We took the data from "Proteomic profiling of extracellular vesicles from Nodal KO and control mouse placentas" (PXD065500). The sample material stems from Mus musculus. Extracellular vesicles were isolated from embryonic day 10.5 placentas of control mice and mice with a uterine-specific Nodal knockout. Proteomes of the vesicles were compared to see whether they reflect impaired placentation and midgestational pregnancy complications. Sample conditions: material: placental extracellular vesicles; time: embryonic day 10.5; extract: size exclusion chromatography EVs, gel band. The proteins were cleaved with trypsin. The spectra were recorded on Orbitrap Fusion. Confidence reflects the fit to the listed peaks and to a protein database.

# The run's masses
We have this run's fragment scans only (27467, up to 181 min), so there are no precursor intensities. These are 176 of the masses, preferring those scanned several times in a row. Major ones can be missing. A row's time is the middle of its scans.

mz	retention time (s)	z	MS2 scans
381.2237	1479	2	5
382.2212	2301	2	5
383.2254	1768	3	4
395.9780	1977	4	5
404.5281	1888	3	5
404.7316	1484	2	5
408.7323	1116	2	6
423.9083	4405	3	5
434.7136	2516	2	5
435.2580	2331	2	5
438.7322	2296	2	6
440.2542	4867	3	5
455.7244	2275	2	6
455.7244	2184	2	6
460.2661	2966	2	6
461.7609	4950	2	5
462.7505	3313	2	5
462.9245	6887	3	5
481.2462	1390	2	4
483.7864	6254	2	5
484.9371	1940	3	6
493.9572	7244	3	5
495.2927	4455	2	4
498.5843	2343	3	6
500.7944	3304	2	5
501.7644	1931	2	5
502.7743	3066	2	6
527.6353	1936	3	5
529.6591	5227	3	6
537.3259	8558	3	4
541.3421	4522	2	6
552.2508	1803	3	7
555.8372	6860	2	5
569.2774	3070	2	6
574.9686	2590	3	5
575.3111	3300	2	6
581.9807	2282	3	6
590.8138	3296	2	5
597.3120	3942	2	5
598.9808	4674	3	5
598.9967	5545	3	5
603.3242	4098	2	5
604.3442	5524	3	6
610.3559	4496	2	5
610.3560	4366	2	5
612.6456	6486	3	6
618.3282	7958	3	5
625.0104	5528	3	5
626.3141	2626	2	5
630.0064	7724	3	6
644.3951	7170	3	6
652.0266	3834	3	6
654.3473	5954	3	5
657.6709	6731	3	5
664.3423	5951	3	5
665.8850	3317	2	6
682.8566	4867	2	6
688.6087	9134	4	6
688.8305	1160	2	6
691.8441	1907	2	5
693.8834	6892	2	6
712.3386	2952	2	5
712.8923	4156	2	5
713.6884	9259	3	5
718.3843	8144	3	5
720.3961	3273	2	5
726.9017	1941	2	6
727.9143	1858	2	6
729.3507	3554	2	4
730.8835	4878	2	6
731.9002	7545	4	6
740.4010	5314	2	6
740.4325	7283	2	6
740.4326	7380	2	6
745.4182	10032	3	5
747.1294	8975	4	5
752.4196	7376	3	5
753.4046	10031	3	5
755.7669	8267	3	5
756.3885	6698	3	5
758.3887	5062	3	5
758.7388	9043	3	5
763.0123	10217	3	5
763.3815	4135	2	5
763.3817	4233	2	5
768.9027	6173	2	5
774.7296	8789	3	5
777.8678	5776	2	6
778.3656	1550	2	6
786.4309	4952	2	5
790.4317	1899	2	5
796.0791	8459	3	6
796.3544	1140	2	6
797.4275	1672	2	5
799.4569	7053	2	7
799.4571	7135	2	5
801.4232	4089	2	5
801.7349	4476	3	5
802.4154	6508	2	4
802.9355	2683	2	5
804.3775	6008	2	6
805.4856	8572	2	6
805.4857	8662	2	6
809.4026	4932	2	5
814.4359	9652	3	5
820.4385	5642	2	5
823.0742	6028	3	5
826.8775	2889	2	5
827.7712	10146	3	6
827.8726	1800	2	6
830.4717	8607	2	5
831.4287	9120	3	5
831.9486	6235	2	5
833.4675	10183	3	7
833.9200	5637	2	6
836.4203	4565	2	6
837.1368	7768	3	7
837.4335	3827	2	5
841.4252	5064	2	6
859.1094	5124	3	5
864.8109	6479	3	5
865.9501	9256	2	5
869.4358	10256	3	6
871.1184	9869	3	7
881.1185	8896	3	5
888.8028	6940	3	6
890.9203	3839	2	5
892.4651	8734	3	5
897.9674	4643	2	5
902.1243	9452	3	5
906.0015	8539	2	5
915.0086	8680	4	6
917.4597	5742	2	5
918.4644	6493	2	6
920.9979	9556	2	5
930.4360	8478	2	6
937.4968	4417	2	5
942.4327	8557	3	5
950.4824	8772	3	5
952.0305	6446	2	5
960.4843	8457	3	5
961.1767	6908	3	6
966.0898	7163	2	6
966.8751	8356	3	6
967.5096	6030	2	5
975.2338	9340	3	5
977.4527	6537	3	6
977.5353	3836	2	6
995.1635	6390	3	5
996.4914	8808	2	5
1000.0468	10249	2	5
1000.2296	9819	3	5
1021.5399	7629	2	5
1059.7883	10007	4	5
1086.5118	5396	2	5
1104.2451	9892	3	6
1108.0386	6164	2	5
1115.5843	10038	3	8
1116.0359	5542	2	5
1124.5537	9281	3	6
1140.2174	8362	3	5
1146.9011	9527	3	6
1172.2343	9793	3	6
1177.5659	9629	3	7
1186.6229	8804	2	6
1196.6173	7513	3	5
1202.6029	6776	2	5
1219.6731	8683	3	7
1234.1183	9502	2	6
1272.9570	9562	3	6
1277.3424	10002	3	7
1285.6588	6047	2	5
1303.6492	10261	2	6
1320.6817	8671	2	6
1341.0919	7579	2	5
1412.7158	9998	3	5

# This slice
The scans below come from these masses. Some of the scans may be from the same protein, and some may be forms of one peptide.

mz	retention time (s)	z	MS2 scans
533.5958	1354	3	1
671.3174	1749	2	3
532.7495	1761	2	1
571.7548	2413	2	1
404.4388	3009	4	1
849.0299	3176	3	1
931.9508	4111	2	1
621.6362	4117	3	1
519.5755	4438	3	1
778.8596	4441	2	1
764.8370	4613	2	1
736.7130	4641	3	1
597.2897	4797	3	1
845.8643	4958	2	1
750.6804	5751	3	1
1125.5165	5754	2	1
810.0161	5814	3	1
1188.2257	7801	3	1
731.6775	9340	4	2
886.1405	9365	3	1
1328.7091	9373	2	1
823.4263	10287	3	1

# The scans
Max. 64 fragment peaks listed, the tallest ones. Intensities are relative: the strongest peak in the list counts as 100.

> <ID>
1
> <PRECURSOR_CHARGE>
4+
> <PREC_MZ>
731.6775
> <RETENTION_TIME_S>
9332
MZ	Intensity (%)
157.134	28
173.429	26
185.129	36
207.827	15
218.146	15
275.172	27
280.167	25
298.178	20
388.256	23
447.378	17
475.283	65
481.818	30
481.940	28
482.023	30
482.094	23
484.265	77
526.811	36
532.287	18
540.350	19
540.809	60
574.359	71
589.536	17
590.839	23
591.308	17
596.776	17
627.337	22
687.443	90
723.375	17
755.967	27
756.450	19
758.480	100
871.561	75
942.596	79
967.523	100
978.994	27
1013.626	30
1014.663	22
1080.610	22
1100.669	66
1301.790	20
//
Sequence: LALKNPDTNIVFSPLSISAALALVSLGAK (medium, 70%); alternatively LALKNPDTNIVFSPLSISAALAIVSLGAK (very low, 25%)
These differ only by I and L, which have the same mass.
From: Serine protease inhibitor A3K (Serpina3k, P07759) (or a close relative)
Fragment annotation, taking the likeliest candidate: 157.134 = a2 | 185.129 = b2 | 218.146 = y2 | 275.172 = y3 | 280.167 = internal SPL-H2O | 298.178 = internal SPL | 388.256 = y4 | 475.283 = y5 | 484.265 = b9++ | 532.287 = b10-NH3++ | 540.350 = b5 | 540.809 = b10++ | 574.359 = y6 | 687.443 = y7 | 755.967 = y16++ | 758.480 = y8 | 871.561 = y9 | 942.596 = y10 | 967.523 = b9 | 1013.626 = y11 | 1080.610 = b10 | 1100.669 = y12

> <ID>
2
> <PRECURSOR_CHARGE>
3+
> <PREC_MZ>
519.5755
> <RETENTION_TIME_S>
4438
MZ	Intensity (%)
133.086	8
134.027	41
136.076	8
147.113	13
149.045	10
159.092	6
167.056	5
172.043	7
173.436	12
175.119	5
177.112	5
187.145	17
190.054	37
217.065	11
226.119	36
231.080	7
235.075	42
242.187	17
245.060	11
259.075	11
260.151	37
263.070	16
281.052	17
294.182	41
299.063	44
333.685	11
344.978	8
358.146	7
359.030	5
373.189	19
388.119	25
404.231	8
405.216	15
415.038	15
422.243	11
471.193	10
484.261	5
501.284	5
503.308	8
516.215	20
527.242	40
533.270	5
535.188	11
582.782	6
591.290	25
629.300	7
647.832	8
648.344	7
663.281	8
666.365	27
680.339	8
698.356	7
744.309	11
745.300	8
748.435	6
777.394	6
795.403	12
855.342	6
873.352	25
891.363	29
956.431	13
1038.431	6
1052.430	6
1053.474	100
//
Sequence: C[+58.0055]TLKPC[+58.0055]EFPQFK (fairly high, 90%)
From: Complement factor H (Cfh, P06909)
Fragment annotation: 134.027 = a1 | 147.113 = y1 | 226.119 = internal PQ | 231.080 = internal PC[+58.0055]-CO | 235.075 = a2 | 242.187 = internal LK | 245.060 = b2-H2O | 259.075 = internal PC[+58.0055] | 260.151 = y4++ | 263.070 = b2 | 294.182 = y2 | 333.685 = y5++ | 358.146 = b3-H2O | 373.189 = internal FPQ | 388.119 = internal PC[+58.0055]E | 404.231 = y3-H2O | 405.216 = y3-NH3 | 422.243 = y3 | 501.284 = y4-H2O | 516.215 = internal KPC[+58.0055]E | 527.242 = y8++ | 535.188 = internal PC[+58.0055]EF | 591.290 = y9++ | 647.832 = y10++ | 648.344 = y10++ isotope | 666.365 = y5 | 698.356 = y11++ | 744.309 = b6-H2O | 745.300 = b6-NH3 | 777.394 = y6-H2O | 795.403 = y6 | 873.352 = b7-H2O | 891.363 = b7 | 956.431 = y7 | 1038.431 = b8 | 1053.474 = y8

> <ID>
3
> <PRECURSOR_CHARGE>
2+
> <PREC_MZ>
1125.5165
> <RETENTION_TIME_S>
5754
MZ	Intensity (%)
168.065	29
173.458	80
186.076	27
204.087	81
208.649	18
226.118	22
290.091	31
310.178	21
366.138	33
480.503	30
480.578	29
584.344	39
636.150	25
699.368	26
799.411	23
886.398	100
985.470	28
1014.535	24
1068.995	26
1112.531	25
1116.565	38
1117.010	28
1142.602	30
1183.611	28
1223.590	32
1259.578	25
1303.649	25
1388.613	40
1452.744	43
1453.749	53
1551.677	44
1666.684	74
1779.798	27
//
Sequence: LNDKLDYEC[+58.0055]LVGFENEYK (fairly high, 90%)
From: Complement factor H (Cfh, P06909)
Fragment annotation: 310.178 = y2 | 584.344 = b5 | 699.368 = b6 | 886.398 = y7 | 985.470 = y8 | 1068.995 = y17++ | 1117.010 = p-NH3++ | 1259.578 = y10 | 1388.613 = y11 | 1551.677 = y12 | 1666.684 = y13 | 1779.798 = y14

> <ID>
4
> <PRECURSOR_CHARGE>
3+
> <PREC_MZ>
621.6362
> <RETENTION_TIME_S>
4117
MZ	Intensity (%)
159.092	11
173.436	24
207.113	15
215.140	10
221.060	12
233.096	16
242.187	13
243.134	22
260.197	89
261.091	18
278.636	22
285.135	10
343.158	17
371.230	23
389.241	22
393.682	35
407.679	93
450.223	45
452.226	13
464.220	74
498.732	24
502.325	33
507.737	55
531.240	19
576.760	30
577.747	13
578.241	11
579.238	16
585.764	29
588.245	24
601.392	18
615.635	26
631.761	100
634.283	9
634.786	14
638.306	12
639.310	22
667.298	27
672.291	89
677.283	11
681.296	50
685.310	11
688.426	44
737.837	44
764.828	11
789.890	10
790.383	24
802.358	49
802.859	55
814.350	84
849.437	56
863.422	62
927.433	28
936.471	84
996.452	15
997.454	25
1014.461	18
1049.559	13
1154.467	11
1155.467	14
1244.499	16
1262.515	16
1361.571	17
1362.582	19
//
Sequence: HFRDEELSC[+58.0055]SVLELK (fairly high, 90%)
From: Serine protease inhibitor A3K (Serpina3k, P07759) (or a close relative)
Fragment annotation: 215.140 = internal EL-CO | 242.187 = y2-H2O | 243.134 = internal EL | 260.197 = y2 | 278.636 = b4++ | 285.135 = b2 | 343.158 = b5++ | 371.230 = y3-H2O | 389.241 = y3 | 407.679 = b6++ | 464.220 = b7++ | 498.732 = b8-H2O++ | 502.325 = y4 | 507.737 = b8++ | 579.238 = b9-H2O++ | 588.245 = b9++ | 601.392 = y5 | 615.635 = p-H2O+++ | 631.761 = b10++ | 667.298 = b5-H2O | 672.291 = b11-H2O++ | 681.296 = b11++ | 685.310 = b5 | 688.426 = y6 | 737.837 = b12++ | 789.890 = y13++ | 802.358 = b13++ | 802.859 = b13++ isotope | 814.350 = b6 | 849.437 = y7 | 863.422 = y14++ | 927.433 = b7 | 936.471 = y8 | 996.452 = b8-H2O | 1014.461 = b8 | 1049.559 = y9 | 1244.499 = b10-H2O | 1262.515 = b10 | 1361.571 = b11 | 1362.582 = b11 isotope

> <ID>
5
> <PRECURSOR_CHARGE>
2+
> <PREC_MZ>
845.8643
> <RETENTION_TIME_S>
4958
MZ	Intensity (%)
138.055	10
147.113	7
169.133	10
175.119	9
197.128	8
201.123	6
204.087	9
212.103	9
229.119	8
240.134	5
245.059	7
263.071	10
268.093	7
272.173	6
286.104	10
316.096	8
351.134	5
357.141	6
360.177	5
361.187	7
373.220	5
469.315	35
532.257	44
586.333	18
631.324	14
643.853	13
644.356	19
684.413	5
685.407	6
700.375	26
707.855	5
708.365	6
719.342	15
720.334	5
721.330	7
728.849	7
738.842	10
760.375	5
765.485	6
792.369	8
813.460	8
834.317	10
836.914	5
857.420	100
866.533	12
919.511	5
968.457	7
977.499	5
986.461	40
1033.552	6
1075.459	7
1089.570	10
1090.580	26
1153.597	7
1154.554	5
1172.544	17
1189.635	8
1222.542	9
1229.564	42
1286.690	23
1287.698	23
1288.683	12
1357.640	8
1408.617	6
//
Sequence: C[+58.0055]TAQGWEPEVPC[+58.0055]VR (fairly high, 90%)
From: Complement factor H (Cfh, P06909)
Fragment annotation: 169.133 = internal VP-CO | 175.119 = y1 | 197.128 = internal VP | 201.123 = internal EV-CO | 229.119 = internal EV | 245.059 = b2-H2O | 263.071 = b2 | 316.096 = b3-H2O | 532.257 = y4 | 631.324 = y5 | 760.375 = y6 | 834.317 = b7 | 857.420 = y7 | 968.457 = y8-H2O | 986.461 = y8 | 1172.544 = y9 | 1229.564 = y10

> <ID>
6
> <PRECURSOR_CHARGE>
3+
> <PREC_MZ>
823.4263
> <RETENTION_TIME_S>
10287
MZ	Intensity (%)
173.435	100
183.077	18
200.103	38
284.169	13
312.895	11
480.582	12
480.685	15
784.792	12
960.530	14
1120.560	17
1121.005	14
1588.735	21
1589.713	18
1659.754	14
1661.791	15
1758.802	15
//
Sequence: AQLGAVVAVASSFFC[+58.0055]ASLFSAVHK (fairly high, 90%)
From: Erlin-2 (Erlin2, Q8BFZ9)
Fragment annotation: 183.077 = b2-NH3 | 200.103 = b2 | 284.169 = y2 | 1120.560 = y10 | 1588.735 = y14 | 1589.713 = y14 isotope | 1659.754 = y15 | 1758.802 = y16

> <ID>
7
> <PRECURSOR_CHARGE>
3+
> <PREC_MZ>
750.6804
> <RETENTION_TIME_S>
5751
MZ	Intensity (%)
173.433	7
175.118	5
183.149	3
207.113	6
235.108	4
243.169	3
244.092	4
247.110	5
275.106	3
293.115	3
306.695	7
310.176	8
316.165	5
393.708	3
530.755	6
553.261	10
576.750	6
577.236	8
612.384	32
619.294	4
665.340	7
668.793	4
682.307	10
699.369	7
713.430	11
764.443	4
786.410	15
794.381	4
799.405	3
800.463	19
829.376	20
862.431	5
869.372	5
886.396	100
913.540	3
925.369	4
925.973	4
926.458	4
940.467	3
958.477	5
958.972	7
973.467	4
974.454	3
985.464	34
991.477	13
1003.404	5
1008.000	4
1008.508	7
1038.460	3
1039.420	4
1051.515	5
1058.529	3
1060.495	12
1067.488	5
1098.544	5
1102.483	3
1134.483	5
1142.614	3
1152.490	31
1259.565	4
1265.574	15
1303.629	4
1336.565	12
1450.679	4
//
Same neutral mass as scan 3, at another charge and at about the same time. Recurring here: scan 3's b6, y2, y7, y8 and y10.
Sequence: LNDKLDYEC[+58.0055]LVGFENEYK (fairly high, 90%)
From: Complement factor H (Cfh, P06909)
Fragment annotation: 244.092 = internal EN | 247.110 = internal C[+58.0055]L-CO | 275.106 = internal C[+58.0055]L | 293.115 = internal YE | 310.176 = y2 | 553.261 = y4 | 576.750 = b9++ | 682.307 = y5 | 699.369 = b6 | 829.376 = y6 | 862.431 = b7 | 869.372 = y7-NH3 | 886.396 = y7 | 973.467 = b8-H2O | 974.454 = b8-NH3 | 985.464 = y8 | 991.477 = b8 | 1098.544 = y9 | 1134.483 = b9-H2O | 1152.490 = b9 | 1259.565 = y10 | 1265.574 = b10

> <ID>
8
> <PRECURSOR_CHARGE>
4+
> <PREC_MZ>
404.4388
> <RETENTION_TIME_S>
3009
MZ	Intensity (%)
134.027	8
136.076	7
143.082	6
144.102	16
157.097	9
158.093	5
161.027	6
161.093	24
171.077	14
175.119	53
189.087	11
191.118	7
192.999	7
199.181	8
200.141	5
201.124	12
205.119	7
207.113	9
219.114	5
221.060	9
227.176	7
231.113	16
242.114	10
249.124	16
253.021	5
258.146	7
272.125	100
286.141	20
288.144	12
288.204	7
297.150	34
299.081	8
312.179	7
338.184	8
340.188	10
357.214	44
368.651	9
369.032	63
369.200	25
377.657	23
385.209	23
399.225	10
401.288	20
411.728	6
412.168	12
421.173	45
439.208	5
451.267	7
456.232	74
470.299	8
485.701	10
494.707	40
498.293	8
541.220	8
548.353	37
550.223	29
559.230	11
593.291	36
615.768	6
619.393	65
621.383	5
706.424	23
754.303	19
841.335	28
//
Sequence: VGDLLEFSC[+58.0055]HSGHR (fairly high, 90%)
From: Complement factor H (Cfh, P06909)
Fragment annotation: 157.097 = b2 | 158.093 = y1-NH3 | 175.119 = y1 | 199.181 = internal LL-CO | 227.176 = internal LL | 272.125 = b3 | 286.141 = internal GDL | 288.144 = y5-H2O++ | 297.150 = y5++ | 299.081 = internal C[+58.0055]H | 312.179 = y2 | 357.214 = a4 | 368.651 = y6-H2O++ | 369.200 = y3 | 377.657 = y6++ | 385.209 = b4 | 399.225 = internal GDLL | 412.168 = y7-H2O++ | 421.173 = y7++ | 439.208 = y4-NH3 | 456.232 = y4 | 470.299 = a5 | 485.701 = y8-H2O++ | 494.707 = y8++ | 498.293 = b5 | 550.223 = y9-H2O++ | 559.230 = y9++ | 593.291 = y5 | 615.768 = y10++ | 754.303 = y6 | 841.335 = y7

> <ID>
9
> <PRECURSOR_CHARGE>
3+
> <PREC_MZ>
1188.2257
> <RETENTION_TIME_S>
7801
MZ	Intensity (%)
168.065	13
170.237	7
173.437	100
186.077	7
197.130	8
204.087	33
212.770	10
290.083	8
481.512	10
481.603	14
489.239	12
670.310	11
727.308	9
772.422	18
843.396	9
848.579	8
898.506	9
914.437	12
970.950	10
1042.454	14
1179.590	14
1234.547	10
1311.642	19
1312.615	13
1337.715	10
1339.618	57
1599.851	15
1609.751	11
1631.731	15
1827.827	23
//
Sequence: C[+58.0055]GPPPPIDNGDITSLSLPVYEPLSSVEYQC[+58.0055]QK (low, 60%)
From: Complement factor H (Cfh, P06909), if the peptide is right
Fragment annotation: 489.239 = internal PVYE | 670.310 = y11++ | 727.308 = y5 | 914.437 = y15++ | 970.950 = y16++ | 1042.454 = y8 | 1234.547 = b12 | 1339.618 = y11 | 1631.731 = y13 | 1827.827 = y15

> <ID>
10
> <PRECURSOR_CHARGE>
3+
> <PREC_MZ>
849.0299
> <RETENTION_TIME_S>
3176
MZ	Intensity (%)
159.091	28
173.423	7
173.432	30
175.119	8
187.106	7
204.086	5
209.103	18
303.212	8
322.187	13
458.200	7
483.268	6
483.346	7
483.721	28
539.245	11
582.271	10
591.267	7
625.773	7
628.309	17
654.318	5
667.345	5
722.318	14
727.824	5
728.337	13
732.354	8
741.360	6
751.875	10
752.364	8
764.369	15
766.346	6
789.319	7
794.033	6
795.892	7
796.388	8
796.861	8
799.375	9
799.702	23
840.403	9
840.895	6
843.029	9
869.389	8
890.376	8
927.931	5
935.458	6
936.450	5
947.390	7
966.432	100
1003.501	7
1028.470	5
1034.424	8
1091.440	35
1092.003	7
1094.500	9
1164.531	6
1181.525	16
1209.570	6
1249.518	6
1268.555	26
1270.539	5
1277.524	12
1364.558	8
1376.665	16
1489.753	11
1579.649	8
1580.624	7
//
Sequence: ERGDAVC[+58.0055]TGSGWSSQPFC[+58.0055]EEKR (fairly high, 90%)
From: Complement factor H (Cfh, P06909)
Fragment annotation: 159.091 = immonium W | 175.119 = y1 | 303.212 = y2 | 458.200 = b4 | 483.721 = y7++ | 539.245 = y8-NH3++ | 591.267 = y9++ | 625.773 = y10-H2O++ | 628.309 = b6 | 722.318 = y5 | 727.824 = y11++ | 789.319 = b7 | 843.029 = p-H2O+++ | 869.389 = y6 | 890.376 = b8 | 947.390 = b9 | 966.432 = y7 | 1034.424 = b10 | 1091.440 = b11 | 1094.500 = y8 | 1181.525 = y9 | 1249.518 = a12 | 1268.555 = y10 | 1277.524 = b12 | 1364.558 = b13 | 1579.649 = b15

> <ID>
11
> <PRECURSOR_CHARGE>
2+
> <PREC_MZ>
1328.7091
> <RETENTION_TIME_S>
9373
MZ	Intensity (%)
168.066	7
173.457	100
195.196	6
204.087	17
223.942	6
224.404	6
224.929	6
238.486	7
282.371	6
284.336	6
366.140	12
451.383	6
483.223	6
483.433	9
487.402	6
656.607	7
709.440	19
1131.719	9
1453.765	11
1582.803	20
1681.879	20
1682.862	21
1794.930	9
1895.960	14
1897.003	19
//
Sequence: FSSAVGLVTIVEC[+58.0055]C[+58.0055]PVLLGPPLLGR (fairly high, 90%)
From: Monocarboxylate transporter 1 (Slc16a1, P53986)
Fragment annotation: 709.440 = y7 | 1131.719 = y11 | 1453.765 = y13 | 1582.803 = y14 | 1681.879 = y15 | 1682.862 = y15 isotope | 1794.930 = y16 | 1895.960 = y17

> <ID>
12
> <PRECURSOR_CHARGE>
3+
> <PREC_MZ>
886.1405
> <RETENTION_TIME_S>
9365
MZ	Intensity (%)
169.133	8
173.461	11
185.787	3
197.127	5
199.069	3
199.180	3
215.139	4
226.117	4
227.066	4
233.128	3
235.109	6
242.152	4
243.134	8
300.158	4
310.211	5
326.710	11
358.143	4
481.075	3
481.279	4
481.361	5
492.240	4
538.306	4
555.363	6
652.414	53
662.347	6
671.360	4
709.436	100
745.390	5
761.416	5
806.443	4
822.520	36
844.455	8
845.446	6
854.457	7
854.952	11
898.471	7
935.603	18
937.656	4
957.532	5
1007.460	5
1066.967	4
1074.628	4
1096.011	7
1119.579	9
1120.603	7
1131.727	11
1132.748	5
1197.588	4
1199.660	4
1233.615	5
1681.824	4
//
Sequence: FSSAVGLVTIVEC[+58.0055]C[+58.0055]PVLLGPPLLGR (fairly high, 90%)
From: Monocarboxylate transporter 1 (Slc16a1, P53986)
Fragment annotation: 169.133 = internal PV-CO | 197.127 = internal PV | 215.139 = internal TI | 235.109 = b2 | 310.211 = internal PVL | 326.710 = y6++ | 358.143 = internal C[+58.0055]PV | 492.240 = b5 | 555.363 = y5 | 652.414 = y6 | 662.347 = b7 | 709.436 = y7 | 761.416 = b8 | 822.520 = y8 | 844.455 = b9-H2O | 845.446 = b9-H2O isotope | 935.603 = y9 | 957.532 = b10-H2O | 1074.628 = b11 | 1131.727 = y11 | 1132.748 = y11 isotope | 1681.824 = y15

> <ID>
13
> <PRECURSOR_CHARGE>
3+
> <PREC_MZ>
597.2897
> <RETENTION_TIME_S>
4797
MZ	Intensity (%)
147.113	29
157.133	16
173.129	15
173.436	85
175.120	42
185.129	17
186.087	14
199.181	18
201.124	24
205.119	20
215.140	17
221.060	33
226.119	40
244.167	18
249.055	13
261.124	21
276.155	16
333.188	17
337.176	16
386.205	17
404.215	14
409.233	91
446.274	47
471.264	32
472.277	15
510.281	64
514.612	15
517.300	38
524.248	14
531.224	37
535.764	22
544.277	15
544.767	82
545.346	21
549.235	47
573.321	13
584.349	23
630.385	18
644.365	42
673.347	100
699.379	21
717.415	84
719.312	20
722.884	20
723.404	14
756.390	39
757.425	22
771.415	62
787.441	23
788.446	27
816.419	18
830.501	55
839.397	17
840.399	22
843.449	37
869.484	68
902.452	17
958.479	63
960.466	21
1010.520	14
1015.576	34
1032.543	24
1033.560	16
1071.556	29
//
Sequence: C[+58.0055]SPPYILN[+0.9840]GIYTPHR (low, 40%)
From: Complement factor H (Cfh, P06909), if the peptide is right
Fragment annotation: 175.120 = y1 | 205.119 = y3++ | 221.060 = a2 | 249.055 = b2 | 337.176 = y5++ | 409.233 = y3 | 471.264 = internal PPYI | 510.281 = y4 | 514.612 = y13+++ | 584.349 = internal PPYIL | 673.347 = y5 | 699.379 = internal PPYILN[+0.9840] | 719.312 = b6 | 722.884 = y12++ | 771.415 = y13++ | 843.449 = y7 | 958.479 = y8 | 1071.556 = y9

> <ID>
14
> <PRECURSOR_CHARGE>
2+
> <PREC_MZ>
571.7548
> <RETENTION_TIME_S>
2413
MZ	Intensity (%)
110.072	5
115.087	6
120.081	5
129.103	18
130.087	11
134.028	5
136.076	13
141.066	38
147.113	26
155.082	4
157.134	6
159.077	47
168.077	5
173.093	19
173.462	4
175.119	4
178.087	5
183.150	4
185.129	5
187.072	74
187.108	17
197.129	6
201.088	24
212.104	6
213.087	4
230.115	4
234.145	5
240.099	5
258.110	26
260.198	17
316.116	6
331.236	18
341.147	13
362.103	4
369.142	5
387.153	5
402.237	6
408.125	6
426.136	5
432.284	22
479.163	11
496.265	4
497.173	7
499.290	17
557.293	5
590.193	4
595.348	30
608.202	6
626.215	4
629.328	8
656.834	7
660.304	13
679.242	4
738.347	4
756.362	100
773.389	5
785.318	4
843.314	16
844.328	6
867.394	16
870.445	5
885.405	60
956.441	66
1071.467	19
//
Sequence: ADAEC[+58.0055]YTALK (fairly high, 90%)
From: Erlin-2 (Erlin2, Q8BFZ9)
Fragment annotation: 129.103 = y1-H2O | 130.087 = y1-NH3 | 136.076 = immonium Y | 147.113 = y1 | 155.082 = internal TA-H2O | 157.134 = internal AL-CO | 159.077 = a2 | 173.093 = internal TA | 185.129 = internal AL | 187.072 = b2 | 201.088 = internal AE | 230.115 = a3 | 240.099 = b3-H2O | 258.110 = b3 | 260.198 = y2 | 316.116 = internal DAE | 331.236 = y3 | 362.103 = internal AEC[+58.0055] | 369.142 = b4-H2O | 387.153 = b4 | 408.125 = internal C[+58.0055]YT-H2O | 426.136 = internal C[+58.0055]YT | 432.284 = y4 | 497.173 = internal C[+58.0055]YTA | 595.348 = y5 | 738.347 = y6-H2O | 756.362 = y6 | 867.394 = y7-H2O | 885.405 = y7 | 956.441 = y8 | 1071.467 = y9

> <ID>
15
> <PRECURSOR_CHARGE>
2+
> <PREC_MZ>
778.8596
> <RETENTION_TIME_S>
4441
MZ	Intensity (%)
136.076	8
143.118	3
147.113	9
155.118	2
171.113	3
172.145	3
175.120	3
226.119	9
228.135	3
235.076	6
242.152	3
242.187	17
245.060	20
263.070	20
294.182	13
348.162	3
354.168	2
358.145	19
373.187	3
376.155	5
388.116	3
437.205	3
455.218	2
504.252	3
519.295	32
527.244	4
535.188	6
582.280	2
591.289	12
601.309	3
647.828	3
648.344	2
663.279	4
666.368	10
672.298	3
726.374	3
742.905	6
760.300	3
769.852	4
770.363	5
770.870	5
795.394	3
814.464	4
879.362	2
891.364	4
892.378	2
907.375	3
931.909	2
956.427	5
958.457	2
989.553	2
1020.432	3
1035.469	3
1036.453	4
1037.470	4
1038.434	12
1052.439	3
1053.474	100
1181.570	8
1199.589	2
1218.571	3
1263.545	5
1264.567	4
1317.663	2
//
The same neutral mass as scan 2, at another charge and at about the same time. Recurring here: that scan's y1, y2, y5, y7, y8, y8++, y9++ and y10++.
Sequence: C[+58.0055]TLKPC[+58.0055]EFPQFK (fairly high, 90%)
From: Complement factor H (Cfh, P06909)
Fragment annotation: 147.113 = y1 | 226.119 = internal PQ | 235.076 = a2 | 242.187 = internal LK | 245.060 = b2-H2O | 263.070 = b2 | 294.182 = y2 | 348.162 = a3 | 358.145 = b3-H2O | 373.187 = internal FPQ | 376.155 = b3 | 388.116 = internal PC[+58.0055]E | 504.252 = b4 | 519.295 = y4 | 527.244 = y8++ | 535.188 = internal PC[+58.0055]EF | 582.280 = y9-H2O++ | 591.289 = y9++ | 601.309 = b5 | 647.828 = y10++ | 666.368 = y5 | 760.300 = internal PC[+58.0055]EFPQ | 769.852 = p-H2O++ | 770.363 = p-H2O++ isotope | 770.870 = p-H2O++ 2nd isotope | 891.364 = b7 | 892.378 = b7 isotope | 956.427 = y7 | 1020.432 = b8-H2O | 1035.469 = y8-H2O | 1036.453 = y8-NH3 | 1037.470 = y8-NH3 isotope | 1038.434 = b8 | 1053.474 = y8 | 1181.570 = y9 | 1263.545 = b10 | 1264.567 = b10 isotope

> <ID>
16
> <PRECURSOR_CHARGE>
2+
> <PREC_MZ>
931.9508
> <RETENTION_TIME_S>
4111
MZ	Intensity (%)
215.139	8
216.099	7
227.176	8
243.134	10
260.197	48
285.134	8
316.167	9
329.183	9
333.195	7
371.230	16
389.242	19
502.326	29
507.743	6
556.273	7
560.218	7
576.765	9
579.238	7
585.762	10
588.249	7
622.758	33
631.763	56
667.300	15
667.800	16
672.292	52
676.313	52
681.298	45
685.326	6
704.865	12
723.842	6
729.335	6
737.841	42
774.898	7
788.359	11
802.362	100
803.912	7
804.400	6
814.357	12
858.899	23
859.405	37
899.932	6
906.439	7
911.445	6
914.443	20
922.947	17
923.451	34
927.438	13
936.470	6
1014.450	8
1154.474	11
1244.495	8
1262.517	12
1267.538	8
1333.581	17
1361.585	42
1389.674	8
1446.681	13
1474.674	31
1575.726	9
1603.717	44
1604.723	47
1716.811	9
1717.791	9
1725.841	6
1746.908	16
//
Same neutral mass as scan 4, in a different charge state and at about the same time. Shared peaks include scan 4's b11, b11++, b12++, b13++, y2, y3, y4 and y8.
Sequence: HFRDEELSC[+58.0055]SVLELK (fairly high, 90%)
From: Serine protease inhibitor A3K (Serpina3k, P07759) (or a close relative)
Fragment annotation: 215.139 = internal EL-CO | 243.134 = internal EL | 260.197 = y2 | 285.134 = b2 | 371.230 = y3-H2O | 389.242 = y3 | 502.326 = y4 | 507.743 = b8++ | 556.273 = b4 | 579.238 = b9-H2O++ | 588.249 = b9++ | 622.758 = b10-H2O++ | 631.763 = b10++ | 667.300 = b5-H2O | 672.292 = b11-H2O++ | 681.298 = b11++ | 729.335 = b12-NH3++ | 737.841 = b12++ | 802.362 = b13++ | 814.357 = b6 | 858.899 = b14++ | 859.405 = b14++ isotope | 922.947 = p-H2O++ | 923.451 = p-NH3++ | 927.438 = b7 | 936.470 = y8 | 1244.495 = b10-H2O | 1262.517 = b10 | 1333.581 = a11 | 1361.585 = b11 | 1446.681 = a12 | 1474.674 = b12 | 1575.726 = a13 | 1603.717 = b13 | 1604.723 = b13 isotope | 1716.811 = b14 | 1717.791 = b14 isotope | 1725.841 = y14

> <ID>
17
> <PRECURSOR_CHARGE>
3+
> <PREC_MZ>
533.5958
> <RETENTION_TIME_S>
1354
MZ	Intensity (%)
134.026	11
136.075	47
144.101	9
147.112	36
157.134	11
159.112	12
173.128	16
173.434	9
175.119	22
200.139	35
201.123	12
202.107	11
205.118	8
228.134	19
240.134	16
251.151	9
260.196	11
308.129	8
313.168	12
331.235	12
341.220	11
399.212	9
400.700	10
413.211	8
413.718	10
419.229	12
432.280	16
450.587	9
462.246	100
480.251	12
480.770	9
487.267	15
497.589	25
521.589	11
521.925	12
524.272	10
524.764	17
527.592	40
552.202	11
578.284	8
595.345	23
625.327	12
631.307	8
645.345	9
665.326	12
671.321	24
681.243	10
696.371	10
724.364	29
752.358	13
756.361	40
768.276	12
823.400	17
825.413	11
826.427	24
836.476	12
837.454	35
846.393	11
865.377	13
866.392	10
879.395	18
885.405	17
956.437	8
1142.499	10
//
Against scan 14, this peptide measures about 456.27 Da heavier. The peaks in common include that scan's y1, y2, y3, y4, y5, y6, y7 and y8.
Sequence: EKAKADAEC[+58.0055]YTALK (fairly high, 90%)
From: Erlin-2 (Erlin2, Q8BFZ9)
Fragment annotation: 136.075 = immonium Y | 147.112 = y1 | 240.134 = b2-H2O | 260.196 = y2 | 313.168 = b6-H2O++ | 331.235 = y3 | 413.211 = b8-H2O++ | 432.280 = y4 | 527.592 = p-H2O+++ | 595.345 = y5 | 625.327 = b6-H2O | 671.321 = y12++ | 696.371 = b7-H2O | 756.361 = y6 | 825.413 = b8-H2O | 885.405 = y7 | 956.437 = y8 | 1142.499 = y10

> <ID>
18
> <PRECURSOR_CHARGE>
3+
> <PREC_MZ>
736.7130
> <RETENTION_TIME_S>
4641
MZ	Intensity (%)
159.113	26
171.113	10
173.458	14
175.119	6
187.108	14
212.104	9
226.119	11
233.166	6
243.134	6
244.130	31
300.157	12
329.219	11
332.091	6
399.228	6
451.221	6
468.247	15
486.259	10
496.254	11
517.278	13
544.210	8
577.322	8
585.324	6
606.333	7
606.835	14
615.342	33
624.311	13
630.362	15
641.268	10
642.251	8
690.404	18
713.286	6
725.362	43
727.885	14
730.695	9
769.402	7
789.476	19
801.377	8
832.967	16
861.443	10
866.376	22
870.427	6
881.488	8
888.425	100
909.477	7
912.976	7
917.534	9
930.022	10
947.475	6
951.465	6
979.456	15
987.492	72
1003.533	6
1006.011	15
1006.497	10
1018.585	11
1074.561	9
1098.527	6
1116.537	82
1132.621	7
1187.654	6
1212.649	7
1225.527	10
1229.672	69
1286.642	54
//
Sequence: TSC[+58.0055]PPPPQIPNTQVIETTVK (fairly high, 90%)
From: Complement factor H (Cfh, P06909)
Fragment annotation: 329.219 = y3-H2O | 332.091 = b3-H2O | 517.278 = internal PPPPQ | 544.210 = b5 | 577.322 = y5 | 606.333 = y11-H2O++ | 606.835 = y11-NH3++ | 615.342 = y11++ | 630.362 = internal PPPPQI | 641.268 = b6 | 690.404 = y6 | 789.476 = y7 | 832.967 = y15++ | 866.376 = b8 | 881.488 = y16++ | 917.534 = y8 | 930.022 = y17++ | 951.465 = a9 | 979.456 = b9 | 1018.585 = y9 | 1132.621 = y10 | 1212.649 = y11-NH3 | 1229.672 = y11

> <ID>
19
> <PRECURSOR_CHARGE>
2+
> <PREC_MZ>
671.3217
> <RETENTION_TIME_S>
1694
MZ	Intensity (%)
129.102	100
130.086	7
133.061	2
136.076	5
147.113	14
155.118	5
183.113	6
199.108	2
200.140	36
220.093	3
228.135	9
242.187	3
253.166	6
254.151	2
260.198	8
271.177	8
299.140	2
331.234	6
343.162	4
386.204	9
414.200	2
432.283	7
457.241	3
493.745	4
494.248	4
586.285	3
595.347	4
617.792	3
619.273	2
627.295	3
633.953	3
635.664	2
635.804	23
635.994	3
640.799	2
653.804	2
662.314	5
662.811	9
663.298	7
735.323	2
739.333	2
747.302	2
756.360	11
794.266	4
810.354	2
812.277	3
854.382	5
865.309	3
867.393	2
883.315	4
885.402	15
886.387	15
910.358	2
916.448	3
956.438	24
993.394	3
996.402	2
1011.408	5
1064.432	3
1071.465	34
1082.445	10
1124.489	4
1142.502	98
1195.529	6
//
Relative to scan 14, the neutral mass is about 199.13 Da heavier. The peaks in common include that scan's y2, y3, y4, y5, y6, y7, y8 and y9. Moved by the same mass: scan 14's b2 to 386.204 (b4 here), b3 to 457.241 (b5 here), b4 to 586.285 (b6 here).
Sequence: AKADAEC[+58.0055]YTALK (fairly high, 90%)
From: Erlin-2 (Erlin2, Q8BFZ9)
Fragment annotation: 129.102 = y1-H2O | 130.086 = y1-NH3 | 136.076 = immonium Y | 147.113 = y1 | 183.113 = b2-NH3 | 200.140 = b2 | 242.187 = y2-H2O | 253.166 = b3-H2O | 254.151 = b3-NH3 | 260.198 = y2 | 271.177 = b3 | 331.234 = y3 | 386.204 = b4 | 432.283 = y4 | 457.241 = b5 | 586.285 = b6 | 595.347 = y5 | 627.295 = y11-NH3++ | 635.804 = y11++ | 662.314 = p-H2O++ | 662.811 = p-NH3++ | 739.333 = y6-NH3 | 747.302 = b7 | 756.360 = y6 | 867.393 = y7-H2O | 885.402 = y7 | 910.358 = b8 | 956.438 = y8 | 993.394 = b9-H2O | 1011.408 = b9 | 1064.432 = b10-H2O | 1071.465 = y9 | 1082.445 = b10 | 1124.489 = y10-H2O | 1142.502 = y10 | 1195.529 = b11

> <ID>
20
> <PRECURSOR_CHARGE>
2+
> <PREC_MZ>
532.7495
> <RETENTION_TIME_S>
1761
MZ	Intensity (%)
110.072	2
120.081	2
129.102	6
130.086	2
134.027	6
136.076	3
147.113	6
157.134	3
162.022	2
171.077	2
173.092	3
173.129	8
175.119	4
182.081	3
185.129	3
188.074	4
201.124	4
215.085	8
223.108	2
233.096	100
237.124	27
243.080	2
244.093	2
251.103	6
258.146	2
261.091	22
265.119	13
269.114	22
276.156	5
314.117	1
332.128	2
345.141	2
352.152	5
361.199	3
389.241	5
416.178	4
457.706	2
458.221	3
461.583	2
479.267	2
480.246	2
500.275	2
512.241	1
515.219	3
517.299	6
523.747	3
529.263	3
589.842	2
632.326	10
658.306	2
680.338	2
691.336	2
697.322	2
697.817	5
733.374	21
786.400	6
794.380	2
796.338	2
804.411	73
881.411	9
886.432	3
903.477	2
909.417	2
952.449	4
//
Sequence: C[+58.0055]VATDQLEK (fairly high, 90%)
From: Complement factor H (Cfh, P06909)
Fragment annotation: 129.102 = y1-H2O | 130.086 = y1-NH3 | 134.027 = a1 | 147.113 = y1 | 173.092 = internal AT | 233.096 = a2 | 243.080 = b2-H2O | 244.093 = internal DQ | 258.146 = y2-H2O | 261.091 = b2 | 276.156 = y2 | 314.117 = b3-H2O | 332.128 = b3 | 345.141 = internal TDQ | 389.241 = y3 | 416.178 = internal ATDQ | 458.221 = internal TDQL | 500.275 = y4-NH3 | 517.299 = y4 | 523.747 = p-H2O++ | 632.326 = y5 | 733.374 = y6 | 786.400 = y7-H2O | 804.411 = y7 | 903.477 = y8

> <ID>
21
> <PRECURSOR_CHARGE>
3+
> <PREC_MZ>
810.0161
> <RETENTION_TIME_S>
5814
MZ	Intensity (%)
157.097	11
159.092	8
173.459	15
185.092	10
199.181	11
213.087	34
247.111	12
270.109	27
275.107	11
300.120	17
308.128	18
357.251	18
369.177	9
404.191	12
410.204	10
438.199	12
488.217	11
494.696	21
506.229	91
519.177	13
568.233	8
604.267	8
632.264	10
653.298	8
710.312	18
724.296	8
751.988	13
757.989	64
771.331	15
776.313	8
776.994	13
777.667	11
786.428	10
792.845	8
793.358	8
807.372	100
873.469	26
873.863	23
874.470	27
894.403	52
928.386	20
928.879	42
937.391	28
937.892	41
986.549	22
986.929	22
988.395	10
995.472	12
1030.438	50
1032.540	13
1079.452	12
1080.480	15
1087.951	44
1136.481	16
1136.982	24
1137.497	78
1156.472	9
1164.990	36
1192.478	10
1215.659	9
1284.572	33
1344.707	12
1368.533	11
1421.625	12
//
Sequence: VGPDSVQC[+58.0055]YHFGWSPGFPTC[+58.0055]K (fairly high, 90%)
From: Complement factor H (Cfh, P06909)
Fragment annotation: 157.097 = b2 | 159.092 = immonium W | 185.092 = internal SP | 213.087 = internal PD | 270.109 = internal GPD | 300.120 = internal PDS | 308.128 = y2 | 369.177 = b4 | 404.191 = y7++ | 438.199 = b5-H2O | 488.217 = y4-H2O | 506.229 = y4 | 653.298 = y5 | 710.312 = y6 | 757.989 = y19+++ | 776.994 = y20+++ | 792.845 = y13++ | 793.358 = y13++ isotope | 807.372 = y7 | 894.403 = y8 | 928.386 = y15-H2O++ | 928.879 = y15-NH3++ | 937.391 = y15++ | 937.892 = y15++ isotope | 986.929 = y16++ | 1030.438 = y17++ | 1080.480 = y9 | 1087.951 = y18++ | 1136.481 = y19++ | 1136.982 = y19++ isotope | 1137.497 = y10 | 1156.472 = y20-NH3++ | 1164.990 = y20++ | 1284.572 = y11 | 1421.625 = y12

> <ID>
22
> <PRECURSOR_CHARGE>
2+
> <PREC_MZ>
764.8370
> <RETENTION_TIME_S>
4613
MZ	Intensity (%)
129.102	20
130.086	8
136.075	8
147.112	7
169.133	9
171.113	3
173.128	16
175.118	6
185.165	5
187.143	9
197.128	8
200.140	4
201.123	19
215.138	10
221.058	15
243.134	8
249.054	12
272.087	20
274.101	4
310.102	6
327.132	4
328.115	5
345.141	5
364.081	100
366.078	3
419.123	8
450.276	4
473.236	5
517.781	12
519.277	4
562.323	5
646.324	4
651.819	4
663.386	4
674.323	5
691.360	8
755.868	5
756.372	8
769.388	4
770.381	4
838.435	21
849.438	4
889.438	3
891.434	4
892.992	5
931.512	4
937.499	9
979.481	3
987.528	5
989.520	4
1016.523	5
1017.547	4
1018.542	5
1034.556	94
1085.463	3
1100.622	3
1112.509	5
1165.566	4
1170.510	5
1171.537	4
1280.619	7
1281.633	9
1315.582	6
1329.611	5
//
Sequence: SC[+58.0055]DMPVFENSITK (fairly high, 90%)
From: Complement factor H (Cfh, P06909)
Fragment annotation: 129.102 = y1-H2O | 130.086 = y1-NH3 | 147.112 = y1 | 169.133 = internal PV-CO | 173.128 = internal SI-CO | 187.143 = internal IT-CO | 197.128 = internal PV | 201.123 = internal SI | 215.138 = internal IT | 221.058 = a2 | 249.054 = b2 | 364.081 = b3 | 473.236 = internal PVFE | 517.781 = y9++ | 562.323 = y5 | 674.323 = y6-NH3 | 691.360 = y6 | 838.435 = y7 | 937.499 = y8 | 1016.523 = y9-H2O | 1017.547 = y9-NH3 | 1018.542 = y9-NH3 isotope | 1034.556 = y9 | 1165.566 = y10 | 1280.619 = y11 | 1281.633 = y11 isotope

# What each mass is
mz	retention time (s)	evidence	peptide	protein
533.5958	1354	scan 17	EKAKADAEC[+58.0055]YTALK	Erlin2
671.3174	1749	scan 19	AKADAEC[+58.0055]YTALK	Erlin2
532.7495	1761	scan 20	C[+58.0055]VATDQLEK	Cfh
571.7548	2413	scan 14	ADAEC[+58.0055]YTALK	Erlin2
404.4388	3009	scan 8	VGDLLEFSC[+58.0055]HSGHR	Cfh
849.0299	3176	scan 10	ERGDAVC[+58.0055]TGSGWSSQPFC[+58.0055]EEKR	Cfh
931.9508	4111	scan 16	HFRDEELSC[+58.0055]SVLELK	Serpina3k (or a close relative)
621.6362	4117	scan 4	HFRDEELSC[+58.0055]SVLELK	Serpina3k (or a close relative)
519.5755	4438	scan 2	C[+58.0055]TLKPC[+58.0055]EFPQFK	Cfh
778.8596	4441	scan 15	C[+58.0055]TLKPC[+58.0055]EFPQFK	Cfh
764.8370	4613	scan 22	SC[+58.0055]DMPVFENSITK	Cfh
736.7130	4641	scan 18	TSC[+58.0055]PPPPQIPNTQVIETTVK	Cfh
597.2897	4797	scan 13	C[+58.0055]SPPYILN[+0.9840]GIYTPHR (only a guess)	Cfh, if the peptide is right
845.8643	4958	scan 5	C[+58.0055]TAQGWEPEVPC[+58.0055]VR	Cfh
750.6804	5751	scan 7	LNDKLDYEC[+58.0055]LVGFENEYK	Cfh
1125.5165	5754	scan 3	LNDKLDYEC[+58.0055]LVGFENEYK	Cfh
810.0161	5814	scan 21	VGPDSVQC[+58.0055]YHFGWSPGFPTC[+58.0055]K	Cfh
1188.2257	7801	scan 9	C[+58.0055]GPPPPIDNGDITSLSLPVYEPLSSVEYQC[+58.0055]QK (uncertain)	Cfh, if the peptide is right
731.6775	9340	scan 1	LALKNPDTNIVFSPLSISAALALVSLGAK (I or L uncertain)	Serpina3k (or a close relative)
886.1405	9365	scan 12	FSSAVGLVTIVEC[+58.0055]C[+58.0055]PVLLGPPLLGR	Slc16a1
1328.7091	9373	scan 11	FSSAVGLVTIVEC[+58.0055]C[+58.0055]PVLLGPPLLGR	Slc16a1
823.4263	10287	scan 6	AQLGAVVAVASSFFC[+58.0055]ASLFSAVHK	Erlin2

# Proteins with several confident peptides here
- Scans 1, 4 and 16: 2 peptides of Serine protease inhibitor A3K (Serpina3k, P07759). These scans cover residues 63-91 and 252-266 of its 418 residues. Each could also come from a close relative.
- Scans 2, 3, 5, 7, 8, 10, 15, 18, 20, 21 and 22: 9 peptides of Complement factor H (Cfh, P06909). These scans cover residues 245-266, 320-331, 374-387, 508-520, 528-545, 589-623, 743-751 and 806-825 of its 1234 residues. Scans 9 and 13 may belong here too.
- Scans 6, 14, 17 and 19: 4 peptides of Erlin-2 (Erlin2, Q8BFZ9). These scans cover residues 2-25 and 254-267 of its 340 residues.